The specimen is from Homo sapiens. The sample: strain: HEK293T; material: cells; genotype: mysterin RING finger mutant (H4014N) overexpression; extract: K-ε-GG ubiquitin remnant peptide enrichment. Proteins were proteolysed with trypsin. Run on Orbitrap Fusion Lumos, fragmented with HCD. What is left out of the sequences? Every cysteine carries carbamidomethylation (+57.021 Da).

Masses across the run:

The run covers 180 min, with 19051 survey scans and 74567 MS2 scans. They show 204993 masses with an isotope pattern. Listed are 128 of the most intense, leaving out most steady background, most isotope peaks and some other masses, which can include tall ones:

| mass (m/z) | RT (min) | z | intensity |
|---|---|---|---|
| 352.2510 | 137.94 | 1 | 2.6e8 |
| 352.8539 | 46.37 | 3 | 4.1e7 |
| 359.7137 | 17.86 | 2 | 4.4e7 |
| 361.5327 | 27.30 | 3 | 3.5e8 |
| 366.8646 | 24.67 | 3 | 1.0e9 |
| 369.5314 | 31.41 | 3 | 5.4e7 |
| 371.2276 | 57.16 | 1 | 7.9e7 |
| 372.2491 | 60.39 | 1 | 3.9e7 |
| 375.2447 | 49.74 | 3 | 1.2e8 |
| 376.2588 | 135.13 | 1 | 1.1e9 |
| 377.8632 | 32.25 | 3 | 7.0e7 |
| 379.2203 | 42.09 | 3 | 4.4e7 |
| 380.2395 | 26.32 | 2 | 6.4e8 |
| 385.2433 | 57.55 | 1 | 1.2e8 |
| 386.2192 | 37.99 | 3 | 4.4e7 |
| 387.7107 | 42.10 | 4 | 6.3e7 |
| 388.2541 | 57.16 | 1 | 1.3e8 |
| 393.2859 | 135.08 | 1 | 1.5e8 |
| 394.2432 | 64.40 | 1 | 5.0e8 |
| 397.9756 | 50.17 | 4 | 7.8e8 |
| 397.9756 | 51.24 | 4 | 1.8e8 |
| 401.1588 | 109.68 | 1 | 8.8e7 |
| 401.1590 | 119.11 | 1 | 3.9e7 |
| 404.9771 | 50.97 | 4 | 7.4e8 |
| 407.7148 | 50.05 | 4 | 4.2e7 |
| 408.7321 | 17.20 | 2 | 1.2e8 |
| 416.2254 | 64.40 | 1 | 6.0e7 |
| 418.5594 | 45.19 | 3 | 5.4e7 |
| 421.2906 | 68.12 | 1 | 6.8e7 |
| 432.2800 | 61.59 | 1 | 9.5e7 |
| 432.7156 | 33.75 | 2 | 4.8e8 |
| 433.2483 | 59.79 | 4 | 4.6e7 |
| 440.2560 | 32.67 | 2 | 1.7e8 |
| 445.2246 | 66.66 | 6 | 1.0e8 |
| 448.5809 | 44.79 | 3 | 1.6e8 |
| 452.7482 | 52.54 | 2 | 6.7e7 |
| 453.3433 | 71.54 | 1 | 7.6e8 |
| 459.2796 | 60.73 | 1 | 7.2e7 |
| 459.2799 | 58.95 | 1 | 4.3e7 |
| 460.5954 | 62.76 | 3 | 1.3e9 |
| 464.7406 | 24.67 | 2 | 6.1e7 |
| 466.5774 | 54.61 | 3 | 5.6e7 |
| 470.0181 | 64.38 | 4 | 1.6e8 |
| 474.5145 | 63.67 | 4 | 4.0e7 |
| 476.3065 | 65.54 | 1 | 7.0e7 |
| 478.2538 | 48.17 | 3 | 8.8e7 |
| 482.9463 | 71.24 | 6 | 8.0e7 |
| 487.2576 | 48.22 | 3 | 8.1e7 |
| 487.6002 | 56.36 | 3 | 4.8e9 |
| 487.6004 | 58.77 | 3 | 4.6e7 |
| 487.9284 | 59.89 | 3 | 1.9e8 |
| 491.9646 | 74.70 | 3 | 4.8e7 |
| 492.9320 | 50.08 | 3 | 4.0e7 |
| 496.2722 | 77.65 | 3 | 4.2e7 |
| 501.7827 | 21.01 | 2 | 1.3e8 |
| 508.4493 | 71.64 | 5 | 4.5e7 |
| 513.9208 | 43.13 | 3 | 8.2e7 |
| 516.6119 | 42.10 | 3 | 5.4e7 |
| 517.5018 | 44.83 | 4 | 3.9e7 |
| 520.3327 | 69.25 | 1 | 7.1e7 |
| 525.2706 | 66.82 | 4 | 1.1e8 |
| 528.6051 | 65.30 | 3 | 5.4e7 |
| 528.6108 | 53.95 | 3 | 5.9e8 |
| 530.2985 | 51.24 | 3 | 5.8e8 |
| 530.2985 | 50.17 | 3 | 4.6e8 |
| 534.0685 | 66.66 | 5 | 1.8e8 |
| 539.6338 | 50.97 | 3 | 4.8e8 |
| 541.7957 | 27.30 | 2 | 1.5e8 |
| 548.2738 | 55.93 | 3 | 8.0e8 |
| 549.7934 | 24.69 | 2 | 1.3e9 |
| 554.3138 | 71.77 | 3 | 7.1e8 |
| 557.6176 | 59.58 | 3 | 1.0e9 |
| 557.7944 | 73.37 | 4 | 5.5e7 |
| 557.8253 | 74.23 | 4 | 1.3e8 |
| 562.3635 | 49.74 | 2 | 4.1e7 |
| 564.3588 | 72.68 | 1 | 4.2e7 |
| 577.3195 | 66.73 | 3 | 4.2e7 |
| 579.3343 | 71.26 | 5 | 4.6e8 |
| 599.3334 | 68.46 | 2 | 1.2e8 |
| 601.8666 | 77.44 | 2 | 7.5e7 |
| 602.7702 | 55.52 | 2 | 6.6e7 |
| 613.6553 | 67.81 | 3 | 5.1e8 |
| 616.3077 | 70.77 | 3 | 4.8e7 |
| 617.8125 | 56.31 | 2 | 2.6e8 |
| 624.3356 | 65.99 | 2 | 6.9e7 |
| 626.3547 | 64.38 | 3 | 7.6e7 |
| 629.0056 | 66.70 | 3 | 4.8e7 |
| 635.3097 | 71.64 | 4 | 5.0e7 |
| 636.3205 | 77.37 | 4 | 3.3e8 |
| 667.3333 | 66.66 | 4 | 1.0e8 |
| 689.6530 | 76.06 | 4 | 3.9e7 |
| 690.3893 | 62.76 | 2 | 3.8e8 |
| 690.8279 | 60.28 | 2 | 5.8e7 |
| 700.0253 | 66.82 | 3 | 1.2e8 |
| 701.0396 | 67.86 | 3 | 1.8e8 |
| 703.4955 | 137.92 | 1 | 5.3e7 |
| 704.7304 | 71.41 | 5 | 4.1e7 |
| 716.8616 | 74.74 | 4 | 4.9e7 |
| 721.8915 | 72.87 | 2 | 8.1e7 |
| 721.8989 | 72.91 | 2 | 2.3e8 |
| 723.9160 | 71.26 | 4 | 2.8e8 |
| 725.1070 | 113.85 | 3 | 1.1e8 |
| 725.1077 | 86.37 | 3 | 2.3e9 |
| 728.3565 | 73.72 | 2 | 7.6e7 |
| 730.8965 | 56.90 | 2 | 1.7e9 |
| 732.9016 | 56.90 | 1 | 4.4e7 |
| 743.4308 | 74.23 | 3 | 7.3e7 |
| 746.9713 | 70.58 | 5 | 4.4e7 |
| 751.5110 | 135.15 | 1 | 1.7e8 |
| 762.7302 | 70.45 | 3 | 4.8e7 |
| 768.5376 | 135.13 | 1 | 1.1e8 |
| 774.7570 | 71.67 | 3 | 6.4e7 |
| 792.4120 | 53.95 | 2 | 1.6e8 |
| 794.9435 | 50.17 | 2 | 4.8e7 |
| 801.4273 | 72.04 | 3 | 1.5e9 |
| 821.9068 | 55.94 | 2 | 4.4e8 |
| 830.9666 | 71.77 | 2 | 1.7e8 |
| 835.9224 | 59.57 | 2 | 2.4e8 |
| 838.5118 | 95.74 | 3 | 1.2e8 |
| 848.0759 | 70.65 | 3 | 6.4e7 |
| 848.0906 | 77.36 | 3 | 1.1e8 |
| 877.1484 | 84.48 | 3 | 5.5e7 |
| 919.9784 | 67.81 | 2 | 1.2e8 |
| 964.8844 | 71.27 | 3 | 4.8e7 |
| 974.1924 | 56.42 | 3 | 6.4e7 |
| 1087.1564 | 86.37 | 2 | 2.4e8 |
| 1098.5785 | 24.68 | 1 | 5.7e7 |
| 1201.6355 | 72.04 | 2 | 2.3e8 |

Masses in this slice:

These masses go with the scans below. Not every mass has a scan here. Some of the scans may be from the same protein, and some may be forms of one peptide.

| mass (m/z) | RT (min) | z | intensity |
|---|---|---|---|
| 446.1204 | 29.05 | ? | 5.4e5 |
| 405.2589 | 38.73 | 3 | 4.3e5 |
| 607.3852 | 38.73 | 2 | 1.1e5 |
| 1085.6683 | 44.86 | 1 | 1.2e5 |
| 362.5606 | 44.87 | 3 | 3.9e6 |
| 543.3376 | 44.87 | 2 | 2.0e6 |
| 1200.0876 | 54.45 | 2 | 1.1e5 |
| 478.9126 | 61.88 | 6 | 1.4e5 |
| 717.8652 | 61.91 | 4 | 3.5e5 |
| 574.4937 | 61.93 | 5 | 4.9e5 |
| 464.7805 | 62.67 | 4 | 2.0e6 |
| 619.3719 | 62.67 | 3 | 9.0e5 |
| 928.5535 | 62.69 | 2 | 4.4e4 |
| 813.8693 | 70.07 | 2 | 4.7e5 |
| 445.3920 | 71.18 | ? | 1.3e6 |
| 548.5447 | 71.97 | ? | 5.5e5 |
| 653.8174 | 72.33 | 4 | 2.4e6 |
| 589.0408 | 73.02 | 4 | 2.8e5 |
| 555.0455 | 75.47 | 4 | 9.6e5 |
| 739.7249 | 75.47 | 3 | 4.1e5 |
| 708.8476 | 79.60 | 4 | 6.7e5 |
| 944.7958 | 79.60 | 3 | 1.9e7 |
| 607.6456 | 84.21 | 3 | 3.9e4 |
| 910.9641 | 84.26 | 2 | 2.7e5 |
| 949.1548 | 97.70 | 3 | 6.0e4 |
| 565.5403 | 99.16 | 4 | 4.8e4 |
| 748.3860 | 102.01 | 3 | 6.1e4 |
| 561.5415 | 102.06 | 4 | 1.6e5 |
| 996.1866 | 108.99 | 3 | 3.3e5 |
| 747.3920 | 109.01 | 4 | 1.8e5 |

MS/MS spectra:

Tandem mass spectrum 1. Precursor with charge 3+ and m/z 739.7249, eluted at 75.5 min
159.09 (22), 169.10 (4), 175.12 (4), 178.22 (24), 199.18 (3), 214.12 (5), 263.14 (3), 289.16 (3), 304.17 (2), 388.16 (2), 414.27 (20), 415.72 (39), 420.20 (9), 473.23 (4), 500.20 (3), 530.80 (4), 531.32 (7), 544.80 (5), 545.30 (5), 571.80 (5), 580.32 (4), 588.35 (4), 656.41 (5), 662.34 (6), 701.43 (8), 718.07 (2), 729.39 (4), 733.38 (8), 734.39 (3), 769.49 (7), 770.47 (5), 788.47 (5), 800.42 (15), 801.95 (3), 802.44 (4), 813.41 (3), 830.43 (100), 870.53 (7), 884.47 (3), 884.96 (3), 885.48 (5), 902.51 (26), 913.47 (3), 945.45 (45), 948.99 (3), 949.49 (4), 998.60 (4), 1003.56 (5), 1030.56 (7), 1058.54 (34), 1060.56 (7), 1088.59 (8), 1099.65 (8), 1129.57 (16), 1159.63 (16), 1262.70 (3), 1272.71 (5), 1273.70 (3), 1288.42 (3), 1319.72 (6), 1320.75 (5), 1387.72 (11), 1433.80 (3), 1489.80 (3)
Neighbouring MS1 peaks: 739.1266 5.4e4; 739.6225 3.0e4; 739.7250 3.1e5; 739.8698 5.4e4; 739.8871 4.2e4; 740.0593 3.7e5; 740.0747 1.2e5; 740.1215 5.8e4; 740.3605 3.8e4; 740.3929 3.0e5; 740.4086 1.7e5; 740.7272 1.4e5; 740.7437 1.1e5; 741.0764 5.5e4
Fragment annotation: immonium W at 159.09; internal-PA at 169.10; y1 at 175.12; y2 at 289.16; internal-VGF at 304.17; y6++ at 415.72; y3 at 420.20; y7++ at 473.23; b10++ at 544.80; b11-NH3++ at 571.80; b11++ at 580.32; b6 at 588.35; y4 at 662.34; b7 at 701.43; y5 at 733.38; b14-NH3++ at 734.39; b8 at 788.47; y6-NH3 at 813.41; y6 at 830.43; b9-NH3 at 885.48; b9 at 902.51; y7 at 945.45; y8 at 1058.54; b10 at 1088.59; y9 at 1129.57; b11 at 1159.63; b12 at 1272.71; b13 at 1387.72
Best candidate: KVGFVGISNWALDPAK[+114.0429]MNR (99%)

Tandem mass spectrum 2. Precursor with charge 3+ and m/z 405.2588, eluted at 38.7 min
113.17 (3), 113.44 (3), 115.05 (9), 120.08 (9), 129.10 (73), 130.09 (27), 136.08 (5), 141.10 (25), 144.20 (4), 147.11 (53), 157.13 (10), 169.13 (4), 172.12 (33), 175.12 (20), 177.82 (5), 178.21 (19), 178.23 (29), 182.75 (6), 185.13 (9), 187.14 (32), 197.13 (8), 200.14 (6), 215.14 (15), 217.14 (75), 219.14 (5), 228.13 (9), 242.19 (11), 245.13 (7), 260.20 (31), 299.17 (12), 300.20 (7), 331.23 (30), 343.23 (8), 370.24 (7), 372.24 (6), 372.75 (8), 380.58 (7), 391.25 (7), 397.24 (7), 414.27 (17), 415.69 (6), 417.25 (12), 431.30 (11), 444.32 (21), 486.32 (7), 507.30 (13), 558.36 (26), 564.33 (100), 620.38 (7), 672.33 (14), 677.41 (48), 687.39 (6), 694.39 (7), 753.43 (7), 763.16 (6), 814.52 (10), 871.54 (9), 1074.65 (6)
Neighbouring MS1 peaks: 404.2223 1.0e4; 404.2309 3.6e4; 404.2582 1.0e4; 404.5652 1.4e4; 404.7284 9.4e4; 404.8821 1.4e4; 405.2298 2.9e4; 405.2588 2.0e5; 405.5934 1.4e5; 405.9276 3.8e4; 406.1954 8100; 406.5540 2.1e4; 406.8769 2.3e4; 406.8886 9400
Fragment annotation: y1-H2O at 129.10; y1-NH3 at 130.09; y1 at 147.11; y2-H2O at 242.19; y2 at 260.20; internal-NLA at 299.17; y3 at 331.23; b3 at 343.23; b4-NH3 at 397.24; b4 at 414.27; y4 at 444.32; y5 at 558.36; b6-NH3 at 753.43; y7 at 871.54
Best candidate: KTIAK[+114.0429]NLALK (99%)

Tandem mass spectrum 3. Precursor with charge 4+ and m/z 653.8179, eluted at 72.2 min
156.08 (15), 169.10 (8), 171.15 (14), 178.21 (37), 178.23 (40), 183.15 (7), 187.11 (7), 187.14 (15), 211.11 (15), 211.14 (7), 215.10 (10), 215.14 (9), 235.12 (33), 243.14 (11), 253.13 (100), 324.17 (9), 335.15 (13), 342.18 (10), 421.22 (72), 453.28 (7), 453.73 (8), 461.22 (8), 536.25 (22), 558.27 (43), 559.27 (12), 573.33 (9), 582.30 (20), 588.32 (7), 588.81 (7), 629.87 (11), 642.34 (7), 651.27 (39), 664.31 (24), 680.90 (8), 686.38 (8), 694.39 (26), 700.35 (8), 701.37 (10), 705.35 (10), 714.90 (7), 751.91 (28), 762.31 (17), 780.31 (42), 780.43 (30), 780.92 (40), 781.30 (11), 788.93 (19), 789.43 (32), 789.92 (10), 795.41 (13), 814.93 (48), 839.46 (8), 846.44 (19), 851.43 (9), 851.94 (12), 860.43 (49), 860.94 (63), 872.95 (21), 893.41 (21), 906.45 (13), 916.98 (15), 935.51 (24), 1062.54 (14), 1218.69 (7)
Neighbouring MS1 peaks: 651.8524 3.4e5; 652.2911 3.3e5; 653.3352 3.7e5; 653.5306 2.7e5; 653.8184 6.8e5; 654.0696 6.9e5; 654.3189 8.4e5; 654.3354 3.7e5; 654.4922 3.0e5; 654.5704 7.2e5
Fragment annotation: y1 at 156.08; internal-PA at 169.10; internal-PL-CO at 183.15; internal-TL-CO at 187.14; y4++ at 211.11; internal-PL at 211.14; internal-TL at 215.14; y2-H2O at 235.12; internal-LE at 243.14; y2 at 253.13; y3 at 324.17; b3 at 342.18; y4 at 421.22; y5 at 536.25; b9++ at 573.33; b10++ at 629.87; y6 at 651.27; b11++ at 694.39; b12++ at 751.91; y7-H2O at 762.31; y7 at 780.31; b14-H2O++ at 851.43; b14-H2O++ isotope at 851.94; b14++ at 860.43; b14++ isotope at 860.94; y8 at 893.41; b15++ at 916.98; b7 at 935.51
Best candidate: MPLK[+114.0429]TLHPLLEDGCIEDDPAPH (99%)

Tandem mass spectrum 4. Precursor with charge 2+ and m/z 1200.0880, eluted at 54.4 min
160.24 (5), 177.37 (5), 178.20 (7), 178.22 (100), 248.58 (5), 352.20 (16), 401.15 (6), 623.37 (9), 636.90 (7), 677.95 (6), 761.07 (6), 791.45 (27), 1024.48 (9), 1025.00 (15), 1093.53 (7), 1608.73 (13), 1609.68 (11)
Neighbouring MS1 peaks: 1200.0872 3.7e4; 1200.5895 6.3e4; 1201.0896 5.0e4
Fragment annotation: b3 at 352.20; y4 at 623.37; y6 at 791.45; y17++ at 1024.48; b14 at 1608.73
Best candidate: TLHPLLEDGCIEDDPAPHK[+114.0429]K (55%); or none of these (45%)

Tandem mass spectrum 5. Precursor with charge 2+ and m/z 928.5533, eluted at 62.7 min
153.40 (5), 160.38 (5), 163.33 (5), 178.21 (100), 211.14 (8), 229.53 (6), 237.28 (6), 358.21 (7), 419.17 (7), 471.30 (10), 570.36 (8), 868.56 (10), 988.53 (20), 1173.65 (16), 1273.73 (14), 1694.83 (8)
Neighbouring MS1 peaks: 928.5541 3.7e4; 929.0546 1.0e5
Fragment annotation: b2 at 211.14; internal-PLF at 358.21; b4 at 471.30; b8 at 868.56; y9 at 988.53; y11 at 1173.65
Best candidate: IPLFLVGKPGSSK[+114.0429]SLAK (90%)

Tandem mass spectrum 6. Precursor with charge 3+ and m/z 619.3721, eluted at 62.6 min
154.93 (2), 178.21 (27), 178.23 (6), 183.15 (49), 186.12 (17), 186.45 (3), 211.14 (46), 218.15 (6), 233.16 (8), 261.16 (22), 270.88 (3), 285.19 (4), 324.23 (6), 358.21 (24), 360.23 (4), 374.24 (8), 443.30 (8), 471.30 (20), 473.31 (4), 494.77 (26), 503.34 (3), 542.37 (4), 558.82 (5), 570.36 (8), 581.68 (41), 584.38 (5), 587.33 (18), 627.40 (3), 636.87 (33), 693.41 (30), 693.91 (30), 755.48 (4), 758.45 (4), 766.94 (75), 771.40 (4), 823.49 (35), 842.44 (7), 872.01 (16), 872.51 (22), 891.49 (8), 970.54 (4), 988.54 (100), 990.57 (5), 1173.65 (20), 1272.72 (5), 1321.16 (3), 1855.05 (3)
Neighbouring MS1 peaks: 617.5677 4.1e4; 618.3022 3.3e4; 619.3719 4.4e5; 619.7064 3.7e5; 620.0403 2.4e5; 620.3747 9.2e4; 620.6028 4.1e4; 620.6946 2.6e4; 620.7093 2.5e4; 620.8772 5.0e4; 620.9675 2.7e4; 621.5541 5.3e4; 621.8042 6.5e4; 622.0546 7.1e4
Same neutral mass as scan 5, in a different charge state and at about the same time. Shared peaks include scan 5's b2, b4, y9 and y11.
Fragment annotation: a2 at 183.15; internal-GK at 186.12; b2 at 211.14; y2 at 218.15; internal-LF-CO at 233.16; internal-LF at 261.16; internal-VGK at 285.19; b3 at 324.23; internal-PLF at 358.21; internal-FLV at 360.23; internal-LFL at 374.24; a4 at 443.30; b4 at 471.30; internal-LFLV at 473.31; y9++ at 494.77; y10++ at 558.82; internal-PLFLV at 570.36; y16+++ at 581.68; b5 at 584.38; y11++ at 587.33; y12++ at 636.87; y13++ at 693.41; y13++ isotope at 693.91; y14++ at 766.94; y15++ at 823.49; y16++ at 872.01; y16++ isotope at 872.51; y8 at 891.49; y9-H2O at 970.54; y9 at 988.54; y11 at 1173.65; y12 at 1272.72
Best candidate: IPLFLVGKPGSSK[+114.0429]SLAK (95%)

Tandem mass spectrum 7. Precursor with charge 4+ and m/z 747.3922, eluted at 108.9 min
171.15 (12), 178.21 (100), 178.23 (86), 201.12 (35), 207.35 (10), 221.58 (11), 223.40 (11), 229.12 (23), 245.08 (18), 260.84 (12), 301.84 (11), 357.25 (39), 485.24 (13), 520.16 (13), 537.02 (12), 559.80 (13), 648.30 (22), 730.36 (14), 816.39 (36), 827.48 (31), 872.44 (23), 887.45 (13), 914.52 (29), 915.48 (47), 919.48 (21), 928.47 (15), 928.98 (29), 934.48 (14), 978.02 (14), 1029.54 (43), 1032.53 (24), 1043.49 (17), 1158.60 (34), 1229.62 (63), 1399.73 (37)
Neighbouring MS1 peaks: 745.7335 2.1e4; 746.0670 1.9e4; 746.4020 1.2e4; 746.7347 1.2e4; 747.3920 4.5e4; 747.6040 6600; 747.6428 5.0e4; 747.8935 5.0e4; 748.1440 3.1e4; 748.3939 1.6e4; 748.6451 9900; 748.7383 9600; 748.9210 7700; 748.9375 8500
Fragment annotation: a2 at 201.12; b2 at 229.12; internal-DE at 245.08; y3 at 357.25; b4 at 485.24; b5 at 648.30; b7-H2O at 816.39; y6 at 827.48; y7 at 914.52; y16-H2O++ at 919.48; y16++ at 928.47; y16++ isotope at 928.98; y17++ at 978.02; y8 at 1029.54; b9 at 1032.53; y9 at 1158.60; y10 at 1229.62; y12 at 1399.73
Best candidate: DLQQYVSVVVLDEVGLAEDSPK[+114.0429]MPLK (90%)

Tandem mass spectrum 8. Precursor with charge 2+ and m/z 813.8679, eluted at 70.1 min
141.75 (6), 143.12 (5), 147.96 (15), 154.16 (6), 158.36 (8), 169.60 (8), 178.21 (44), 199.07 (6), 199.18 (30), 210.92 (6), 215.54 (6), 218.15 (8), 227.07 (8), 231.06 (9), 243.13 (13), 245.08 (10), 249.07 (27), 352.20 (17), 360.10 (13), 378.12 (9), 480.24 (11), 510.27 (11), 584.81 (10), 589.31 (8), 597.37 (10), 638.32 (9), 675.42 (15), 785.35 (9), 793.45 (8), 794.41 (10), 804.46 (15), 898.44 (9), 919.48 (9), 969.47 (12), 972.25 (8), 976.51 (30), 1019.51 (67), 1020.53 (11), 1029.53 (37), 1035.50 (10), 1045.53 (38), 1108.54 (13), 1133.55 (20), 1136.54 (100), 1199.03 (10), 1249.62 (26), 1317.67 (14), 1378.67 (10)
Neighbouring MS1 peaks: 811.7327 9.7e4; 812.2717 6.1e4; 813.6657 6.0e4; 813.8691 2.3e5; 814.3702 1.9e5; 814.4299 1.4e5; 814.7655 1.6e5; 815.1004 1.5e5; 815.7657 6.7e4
Fragment annotation: y2-H2O at 231.06; y2 at 249.07; b3 at 352.20; y3-H2O at 360.10; y3 at 378.12; b6 at 675.42; b7 at 804.46; b8 at 919.48; b9 at 976.51; a10 at 1108.54; b10 at 1136.54; b11 at 1249.62; b12 at 1378.67
Best candidate: TLHPLLEDGCIEDD (99%)

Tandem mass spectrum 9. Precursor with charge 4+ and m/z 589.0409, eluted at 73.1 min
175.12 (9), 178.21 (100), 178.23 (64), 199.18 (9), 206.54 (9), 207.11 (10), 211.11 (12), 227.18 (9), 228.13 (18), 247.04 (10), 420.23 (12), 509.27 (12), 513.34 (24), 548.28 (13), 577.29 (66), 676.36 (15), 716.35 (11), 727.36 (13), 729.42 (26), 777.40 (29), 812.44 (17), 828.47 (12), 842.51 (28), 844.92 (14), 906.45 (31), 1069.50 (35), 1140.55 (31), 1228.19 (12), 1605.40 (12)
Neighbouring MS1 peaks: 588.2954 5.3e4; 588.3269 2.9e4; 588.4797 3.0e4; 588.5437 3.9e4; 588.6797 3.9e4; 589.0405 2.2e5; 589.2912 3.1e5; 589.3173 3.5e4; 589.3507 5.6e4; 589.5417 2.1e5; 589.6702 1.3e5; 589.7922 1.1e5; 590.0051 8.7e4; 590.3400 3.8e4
Fragment annotation: y1 at 175.12; b2-NH3 at 211.11; b2 at 228.13; internal-SFAK[+114.0429] at 548.28; y3 at 577.29; y4 at 676.36; y10++ at 727.36; y5 at 777.40; y6 at 906.45; y7 at 1069.50; y8 at 1140.55
Best candidate: VQGYFASFAK[+114.0429]AYETVCK[+114.0429]R (90%)

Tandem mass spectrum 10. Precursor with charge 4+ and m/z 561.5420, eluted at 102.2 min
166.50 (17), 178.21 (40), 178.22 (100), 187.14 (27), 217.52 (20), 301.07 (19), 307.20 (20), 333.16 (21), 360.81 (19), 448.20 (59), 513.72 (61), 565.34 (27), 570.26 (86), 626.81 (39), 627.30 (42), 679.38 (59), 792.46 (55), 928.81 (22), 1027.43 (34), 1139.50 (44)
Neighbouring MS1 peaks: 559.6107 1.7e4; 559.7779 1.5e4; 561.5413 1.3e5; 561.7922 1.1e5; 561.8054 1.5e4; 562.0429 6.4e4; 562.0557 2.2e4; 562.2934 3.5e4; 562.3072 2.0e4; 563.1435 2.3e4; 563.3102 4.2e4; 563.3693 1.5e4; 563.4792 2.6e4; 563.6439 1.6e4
Fragment annotation: b7++ at 448.20; b8++ at 513.72; y5 at 565.34; b9++ at 570.26; b10++ at 626.81; y6 at 679.38; y7 at 792.46; b9 at 1139.50
Best candidate: WFHEHSAMLLAQLNAFLSK (90%)

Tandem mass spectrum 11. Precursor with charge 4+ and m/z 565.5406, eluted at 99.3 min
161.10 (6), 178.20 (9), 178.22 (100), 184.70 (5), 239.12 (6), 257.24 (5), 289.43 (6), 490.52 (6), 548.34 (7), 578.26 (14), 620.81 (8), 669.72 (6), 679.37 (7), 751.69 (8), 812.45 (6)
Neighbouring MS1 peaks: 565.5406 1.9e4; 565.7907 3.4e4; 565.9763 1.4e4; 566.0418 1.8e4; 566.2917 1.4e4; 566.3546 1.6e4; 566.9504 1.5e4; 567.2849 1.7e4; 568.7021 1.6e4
Fragment annotation: b9++ at 578.26; y6 at 679.37
Best candidate: WFHEHSAM[+15.9949]LLAQLNAFLSK (60%); or none of these (40%)

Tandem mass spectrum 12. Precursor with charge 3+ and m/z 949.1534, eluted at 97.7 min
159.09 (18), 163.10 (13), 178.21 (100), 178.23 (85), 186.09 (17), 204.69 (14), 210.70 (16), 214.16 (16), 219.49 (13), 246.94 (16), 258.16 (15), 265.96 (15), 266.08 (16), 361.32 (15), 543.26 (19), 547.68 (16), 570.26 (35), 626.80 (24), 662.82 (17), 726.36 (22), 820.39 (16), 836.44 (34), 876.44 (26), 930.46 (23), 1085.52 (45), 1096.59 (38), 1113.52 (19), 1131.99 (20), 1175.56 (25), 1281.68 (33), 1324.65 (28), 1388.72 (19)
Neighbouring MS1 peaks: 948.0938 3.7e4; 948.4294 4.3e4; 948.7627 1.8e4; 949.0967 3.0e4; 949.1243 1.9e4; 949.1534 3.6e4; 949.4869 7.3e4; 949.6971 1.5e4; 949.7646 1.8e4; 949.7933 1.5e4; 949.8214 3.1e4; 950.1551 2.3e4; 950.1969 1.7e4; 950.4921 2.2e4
Relative to scan 10, the neutral mass is about 602.30 Da heavier. Shared peaks include scan 10's b9++ and b10++. Shifted by that mass: scan 10's y6 to 1281.68 (y11 here).
Fragment annotation: immonium W at 159.09; b9++ at 570.26; b10++ at 626.80; y7 at 836.44; y9 at 1096.59; y11 at 1281.68
Best candidate: WFHEHSAMLLAQLNAFLSK[+114.0429]SSVSK (60%); or WFHEHSAMLLAQLNAFLSKSSVSK[+114.0429] (25%)
Too few site-determining ions to place the modification firmly.

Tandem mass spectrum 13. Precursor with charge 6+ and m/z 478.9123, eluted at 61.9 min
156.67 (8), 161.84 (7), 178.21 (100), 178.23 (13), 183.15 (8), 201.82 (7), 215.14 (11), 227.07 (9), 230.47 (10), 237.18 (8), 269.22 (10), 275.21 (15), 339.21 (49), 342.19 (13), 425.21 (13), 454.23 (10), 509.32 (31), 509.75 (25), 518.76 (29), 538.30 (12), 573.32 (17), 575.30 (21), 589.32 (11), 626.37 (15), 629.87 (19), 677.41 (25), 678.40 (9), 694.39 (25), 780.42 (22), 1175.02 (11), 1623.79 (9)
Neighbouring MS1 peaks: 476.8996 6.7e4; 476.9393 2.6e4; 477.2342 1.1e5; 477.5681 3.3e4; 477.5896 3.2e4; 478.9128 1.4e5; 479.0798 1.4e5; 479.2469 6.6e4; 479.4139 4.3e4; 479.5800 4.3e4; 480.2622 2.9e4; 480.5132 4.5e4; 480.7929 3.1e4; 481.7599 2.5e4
Relative to scan 3, the neutral mass is about 256.19 Da heavier. The peaks in common include scan 3's b3, b9++, b10++ and b11++. Moved by the same mass, divided by the ion's charge: scan 3's y2 to 509.32 (y4 here), y4 to 677.41 (y6 here), y4++ to 339.21 (y6++ here).
Fragment annotation: internal-TL at 215.14; y2 at 275.21; y6++ at 339.21; b3 at 342.19; y8++ at 454.23; y4 at 509.32; y9-H2O++ at 509.75; y9++ at 518.76; b9++ at 573.32; y10++ at 575.30; b10++ at 629.87; y6 at 677.41; b11++ at 694.39; b13++ at 780.42
Best candidate: MPLK[+114.0429]TLHPLLEDGCIEDDPAPHKK (90%)

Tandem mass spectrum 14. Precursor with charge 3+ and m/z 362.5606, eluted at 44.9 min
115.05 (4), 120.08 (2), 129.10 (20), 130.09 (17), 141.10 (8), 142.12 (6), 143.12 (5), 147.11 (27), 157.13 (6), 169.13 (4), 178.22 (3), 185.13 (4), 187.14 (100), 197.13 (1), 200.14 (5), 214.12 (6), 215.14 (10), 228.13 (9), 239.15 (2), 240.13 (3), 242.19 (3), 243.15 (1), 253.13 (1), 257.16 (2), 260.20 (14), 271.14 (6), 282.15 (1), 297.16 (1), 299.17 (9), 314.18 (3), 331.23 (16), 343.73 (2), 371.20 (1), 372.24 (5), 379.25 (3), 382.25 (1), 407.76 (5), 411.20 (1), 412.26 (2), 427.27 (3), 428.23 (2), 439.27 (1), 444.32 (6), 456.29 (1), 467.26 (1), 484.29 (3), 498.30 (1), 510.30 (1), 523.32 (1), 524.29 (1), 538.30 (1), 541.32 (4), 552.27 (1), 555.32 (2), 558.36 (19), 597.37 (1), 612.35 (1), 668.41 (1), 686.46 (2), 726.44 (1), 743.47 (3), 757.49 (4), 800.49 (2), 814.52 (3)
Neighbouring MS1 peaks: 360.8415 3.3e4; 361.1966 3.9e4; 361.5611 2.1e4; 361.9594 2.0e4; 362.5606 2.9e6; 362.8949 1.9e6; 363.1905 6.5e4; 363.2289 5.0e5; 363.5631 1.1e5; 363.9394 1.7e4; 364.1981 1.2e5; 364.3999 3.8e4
Against scan 2, the neutral mass is about 128.09 Da lighter. Shared peaks include scan 2's y1, y2, y3, y4 and y5. Shifted by that mass: scan 2's b3 to 215.14 (b2 here).
Fragment annotation: y1-H2O at 129.10; y1-NH3 at 130.09; y1 at 147.11; internal-IA-CO at 157.13; internal-IA at 185.13; a2 at 187.14; b2-H2O at 197.13; internal-NL-CO at 200.14; b2 at 215.14; internal-NL at 228.13; y2-H2O at 242.19; y2 at 260.20; internal-NLA at 299.17; internal-AK[+114.0429] at 314.18; y3 at 331.23; internal-NLAL at 412.26; internal-IAK[+114.0429] at 427.27; internal-AK[+114.0429]N at 428.23; y4 at 444.32; b4-H2O at 510.30; y5 at 558.36; y6 at 800.49
Best candidate: TIAK[+114.0429]NLALK (99%)

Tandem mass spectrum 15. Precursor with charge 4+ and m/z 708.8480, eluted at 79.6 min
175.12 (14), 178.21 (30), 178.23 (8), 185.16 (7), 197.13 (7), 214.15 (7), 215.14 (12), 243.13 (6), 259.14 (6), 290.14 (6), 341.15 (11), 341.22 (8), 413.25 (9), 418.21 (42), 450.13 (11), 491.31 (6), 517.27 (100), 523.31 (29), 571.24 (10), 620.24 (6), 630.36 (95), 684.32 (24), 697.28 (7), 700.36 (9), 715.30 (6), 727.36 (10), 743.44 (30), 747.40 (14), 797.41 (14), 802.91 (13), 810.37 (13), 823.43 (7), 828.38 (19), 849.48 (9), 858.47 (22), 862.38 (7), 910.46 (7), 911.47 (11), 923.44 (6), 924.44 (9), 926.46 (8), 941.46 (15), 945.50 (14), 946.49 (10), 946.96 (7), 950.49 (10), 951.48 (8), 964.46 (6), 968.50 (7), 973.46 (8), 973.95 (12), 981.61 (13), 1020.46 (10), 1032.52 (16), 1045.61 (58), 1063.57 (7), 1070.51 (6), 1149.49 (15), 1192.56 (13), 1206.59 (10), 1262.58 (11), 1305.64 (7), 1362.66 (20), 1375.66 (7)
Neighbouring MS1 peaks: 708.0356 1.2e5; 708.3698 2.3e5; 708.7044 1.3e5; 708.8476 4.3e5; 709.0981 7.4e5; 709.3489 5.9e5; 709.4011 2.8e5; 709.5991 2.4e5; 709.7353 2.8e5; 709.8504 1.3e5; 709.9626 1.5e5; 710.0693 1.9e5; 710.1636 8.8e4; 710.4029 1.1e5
Fragment annotation: y1 at 175.12; internal-EL-CO at 215.14; internal-EL at 243.13; y4++ at 259.14; y2 at 290.14; internal-PNE at 341.15; internal-LVQ at 341.22; internal-K[+114.0429]GI at 413.25; y3 at 418.21; internal-CSSD at 450.13; y4 at 517.27; internal-PNETE at 571.24; y5 at 630.36; internal-PNETEL at 684.32; b7-H2O at 697.28; b7 at 715.30; y6 at 743.44; y13++ at 802.91; b8-H2O at 810.37; b8 at 828.38; y7 at 858.47; b9-H2O at 923.44; b9-NH3 at 924.44; b9 at 941.46; y8 at 945.50; y9 at 1032.52; b10 at 1070.51; y10 at 1192.56; y11 at 1305.64; y12 at 1362.66
Best candidate: GSPNETELIESAK[+114.0429]GICSSDILVQDR (99%)

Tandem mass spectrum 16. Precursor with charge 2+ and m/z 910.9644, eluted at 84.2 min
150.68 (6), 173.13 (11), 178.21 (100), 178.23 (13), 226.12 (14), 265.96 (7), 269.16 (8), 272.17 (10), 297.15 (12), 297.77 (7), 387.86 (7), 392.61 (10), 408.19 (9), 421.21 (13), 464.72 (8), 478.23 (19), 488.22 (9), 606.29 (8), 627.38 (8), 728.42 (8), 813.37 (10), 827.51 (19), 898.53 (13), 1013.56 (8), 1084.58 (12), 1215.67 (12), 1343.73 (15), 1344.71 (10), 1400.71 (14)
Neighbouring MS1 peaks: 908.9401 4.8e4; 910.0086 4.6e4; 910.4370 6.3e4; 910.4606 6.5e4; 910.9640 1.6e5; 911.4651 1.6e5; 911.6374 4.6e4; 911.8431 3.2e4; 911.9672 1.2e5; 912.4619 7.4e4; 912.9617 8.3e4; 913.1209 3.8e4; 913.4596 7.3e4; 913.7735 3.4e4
Fragment annotation: a2 at 173.13; internal-GPA at 226.12; internal-GPAA at 297.15; y4 at 421.21; y5 at 478.23; y6 at 606.29; b6 at 728.42; b7 at 827.51; b8 at 898.53; b9 at 1013.56; b10 at 1084.58; b13 at 1400.71
Best candidate: SLAK[+114.0429]TIVADAMQGPAAY (99%)

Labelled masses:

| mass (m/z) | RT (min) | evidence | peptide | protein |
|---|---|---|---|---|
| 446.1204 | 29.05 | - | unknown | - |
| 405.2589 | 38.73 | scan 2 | KTIAK[+114.0429]NLALK | RNF213 |
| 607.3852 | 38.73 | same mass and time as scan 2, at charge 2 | KTIAK[+114.0429]NLALK | RNF213 |
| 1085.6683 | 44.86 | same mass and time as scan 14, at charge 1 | TIAK[+114.0429]NLALK | RNF213 |
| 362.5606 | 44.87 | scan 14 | TIAK[+114.0429]NLALK | RNF213 |
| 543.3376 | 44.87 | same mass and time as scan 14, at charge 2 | TIAK[+114.0429]NLALK | RNF213 |
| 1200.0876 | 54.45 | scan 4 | TLHPLLEDGCIEDDPAPHK[+114.0429]K (uncertain) | RNF213, if the peptide is right |
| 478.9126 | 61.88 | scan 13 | MPLK[+114.0429]TLHPLLEDGCIEDDPAPHKK | RNF213 |
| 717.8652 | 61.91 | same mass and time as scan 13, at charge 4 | MPLK[+114.0429]TLHPLLEDGCIEDDPAPHKK | RNF213 |
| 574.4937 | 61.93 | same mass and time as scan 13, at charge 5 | MPLK[+114.0429]TLHPLLEDGCIEDDPAPHKK | RNF213 |
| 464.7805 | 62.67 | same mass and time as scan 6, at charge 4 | IPLFLVGKPGSSK[+114.0429]SLAK | RNF213 |
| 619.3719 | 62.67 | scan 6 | IPLFLVGKPGSSK[+114.0429]SLAK | RNF213 |
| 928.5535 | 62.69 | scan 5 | IPLFLVGKPGSSK[+114.0429]SLAK | RNF213 |
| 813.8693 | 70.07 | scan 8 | TLHPLLEDGCIEDD | RNF213 |
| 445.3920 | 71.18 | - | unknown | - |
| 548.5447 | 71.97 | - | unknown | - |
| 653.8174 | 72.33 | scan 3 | MPLK[+114.0429]TLHPLLEDGCIEDDPAPH | RNF213 |
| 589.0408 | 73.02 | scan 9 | VQGYFASFAK[+114.0429]AYETVCK[+114.0429]R | RNF213 |
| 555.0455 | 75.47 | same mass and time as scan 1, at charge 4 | KVGFVGISNWALDPAK[+114.0429]MNR | RNF213 |
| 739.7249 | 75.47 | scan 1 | KVGFVGISNWALDPAK[+114.0429]MNR | RNF213 |
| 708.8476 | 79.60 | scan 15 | GSPNETELIESAK[+114.0429]GICSSDILVQDR | RNF213 |
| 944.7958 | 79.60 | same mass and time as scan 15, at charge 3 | GSPNETELIESAK[+114.0429]GICSSDILVQDR | RNF213 |
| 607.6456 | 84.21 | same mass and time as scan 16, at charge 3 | SLAK[+114.0429]TIVADAMQGPAAY | RNF213 |
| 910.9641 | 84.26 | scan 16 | SLAK[+114.0429]TIVADAMQGPAAY | RNF213 |
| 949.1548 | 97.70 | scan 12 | WFHEHSAMLLAQLNAFLSK[+114.0429]SSVSK (site uncertain) | RNF213 |
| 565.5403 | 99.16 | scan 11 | WFHEHSAM[+15.9949]LLAQLNAFLSK (uncertain) | RNF213, if the peptide is right |
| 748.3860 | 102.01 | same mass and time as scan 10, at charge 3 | WFHEHSAMLLAQLNAFLSK | RNF213 |
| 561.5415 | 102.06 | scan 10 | WFHEHSAMLLAQLNAFLSK | RNF213 |
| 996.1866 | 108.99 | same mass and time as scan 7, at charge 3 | DLQQYVSVVVLDEVGLAEDSPK[+114.0429]MPLK | RNF213 |
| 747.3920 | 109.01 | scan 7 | DLQQYVSVVVLDEVGLAEDSPK[+114.0429]MPLK | RNF213 |

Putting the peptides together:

- Scans 1, 2, 3, 5, 6, 7, 8, 9, 10, 12, 13, 14, 15 and 16: 13 peptides of E3 ubiquitin-protein ligase RNF213 (RNF213, Q63HN8). These scans cover residues 2650-2673, 2740-2749, 2763-2792, 2833-2896 and 2903-2945 of its 5207 residues. Scans 4 and 11 may belong here too.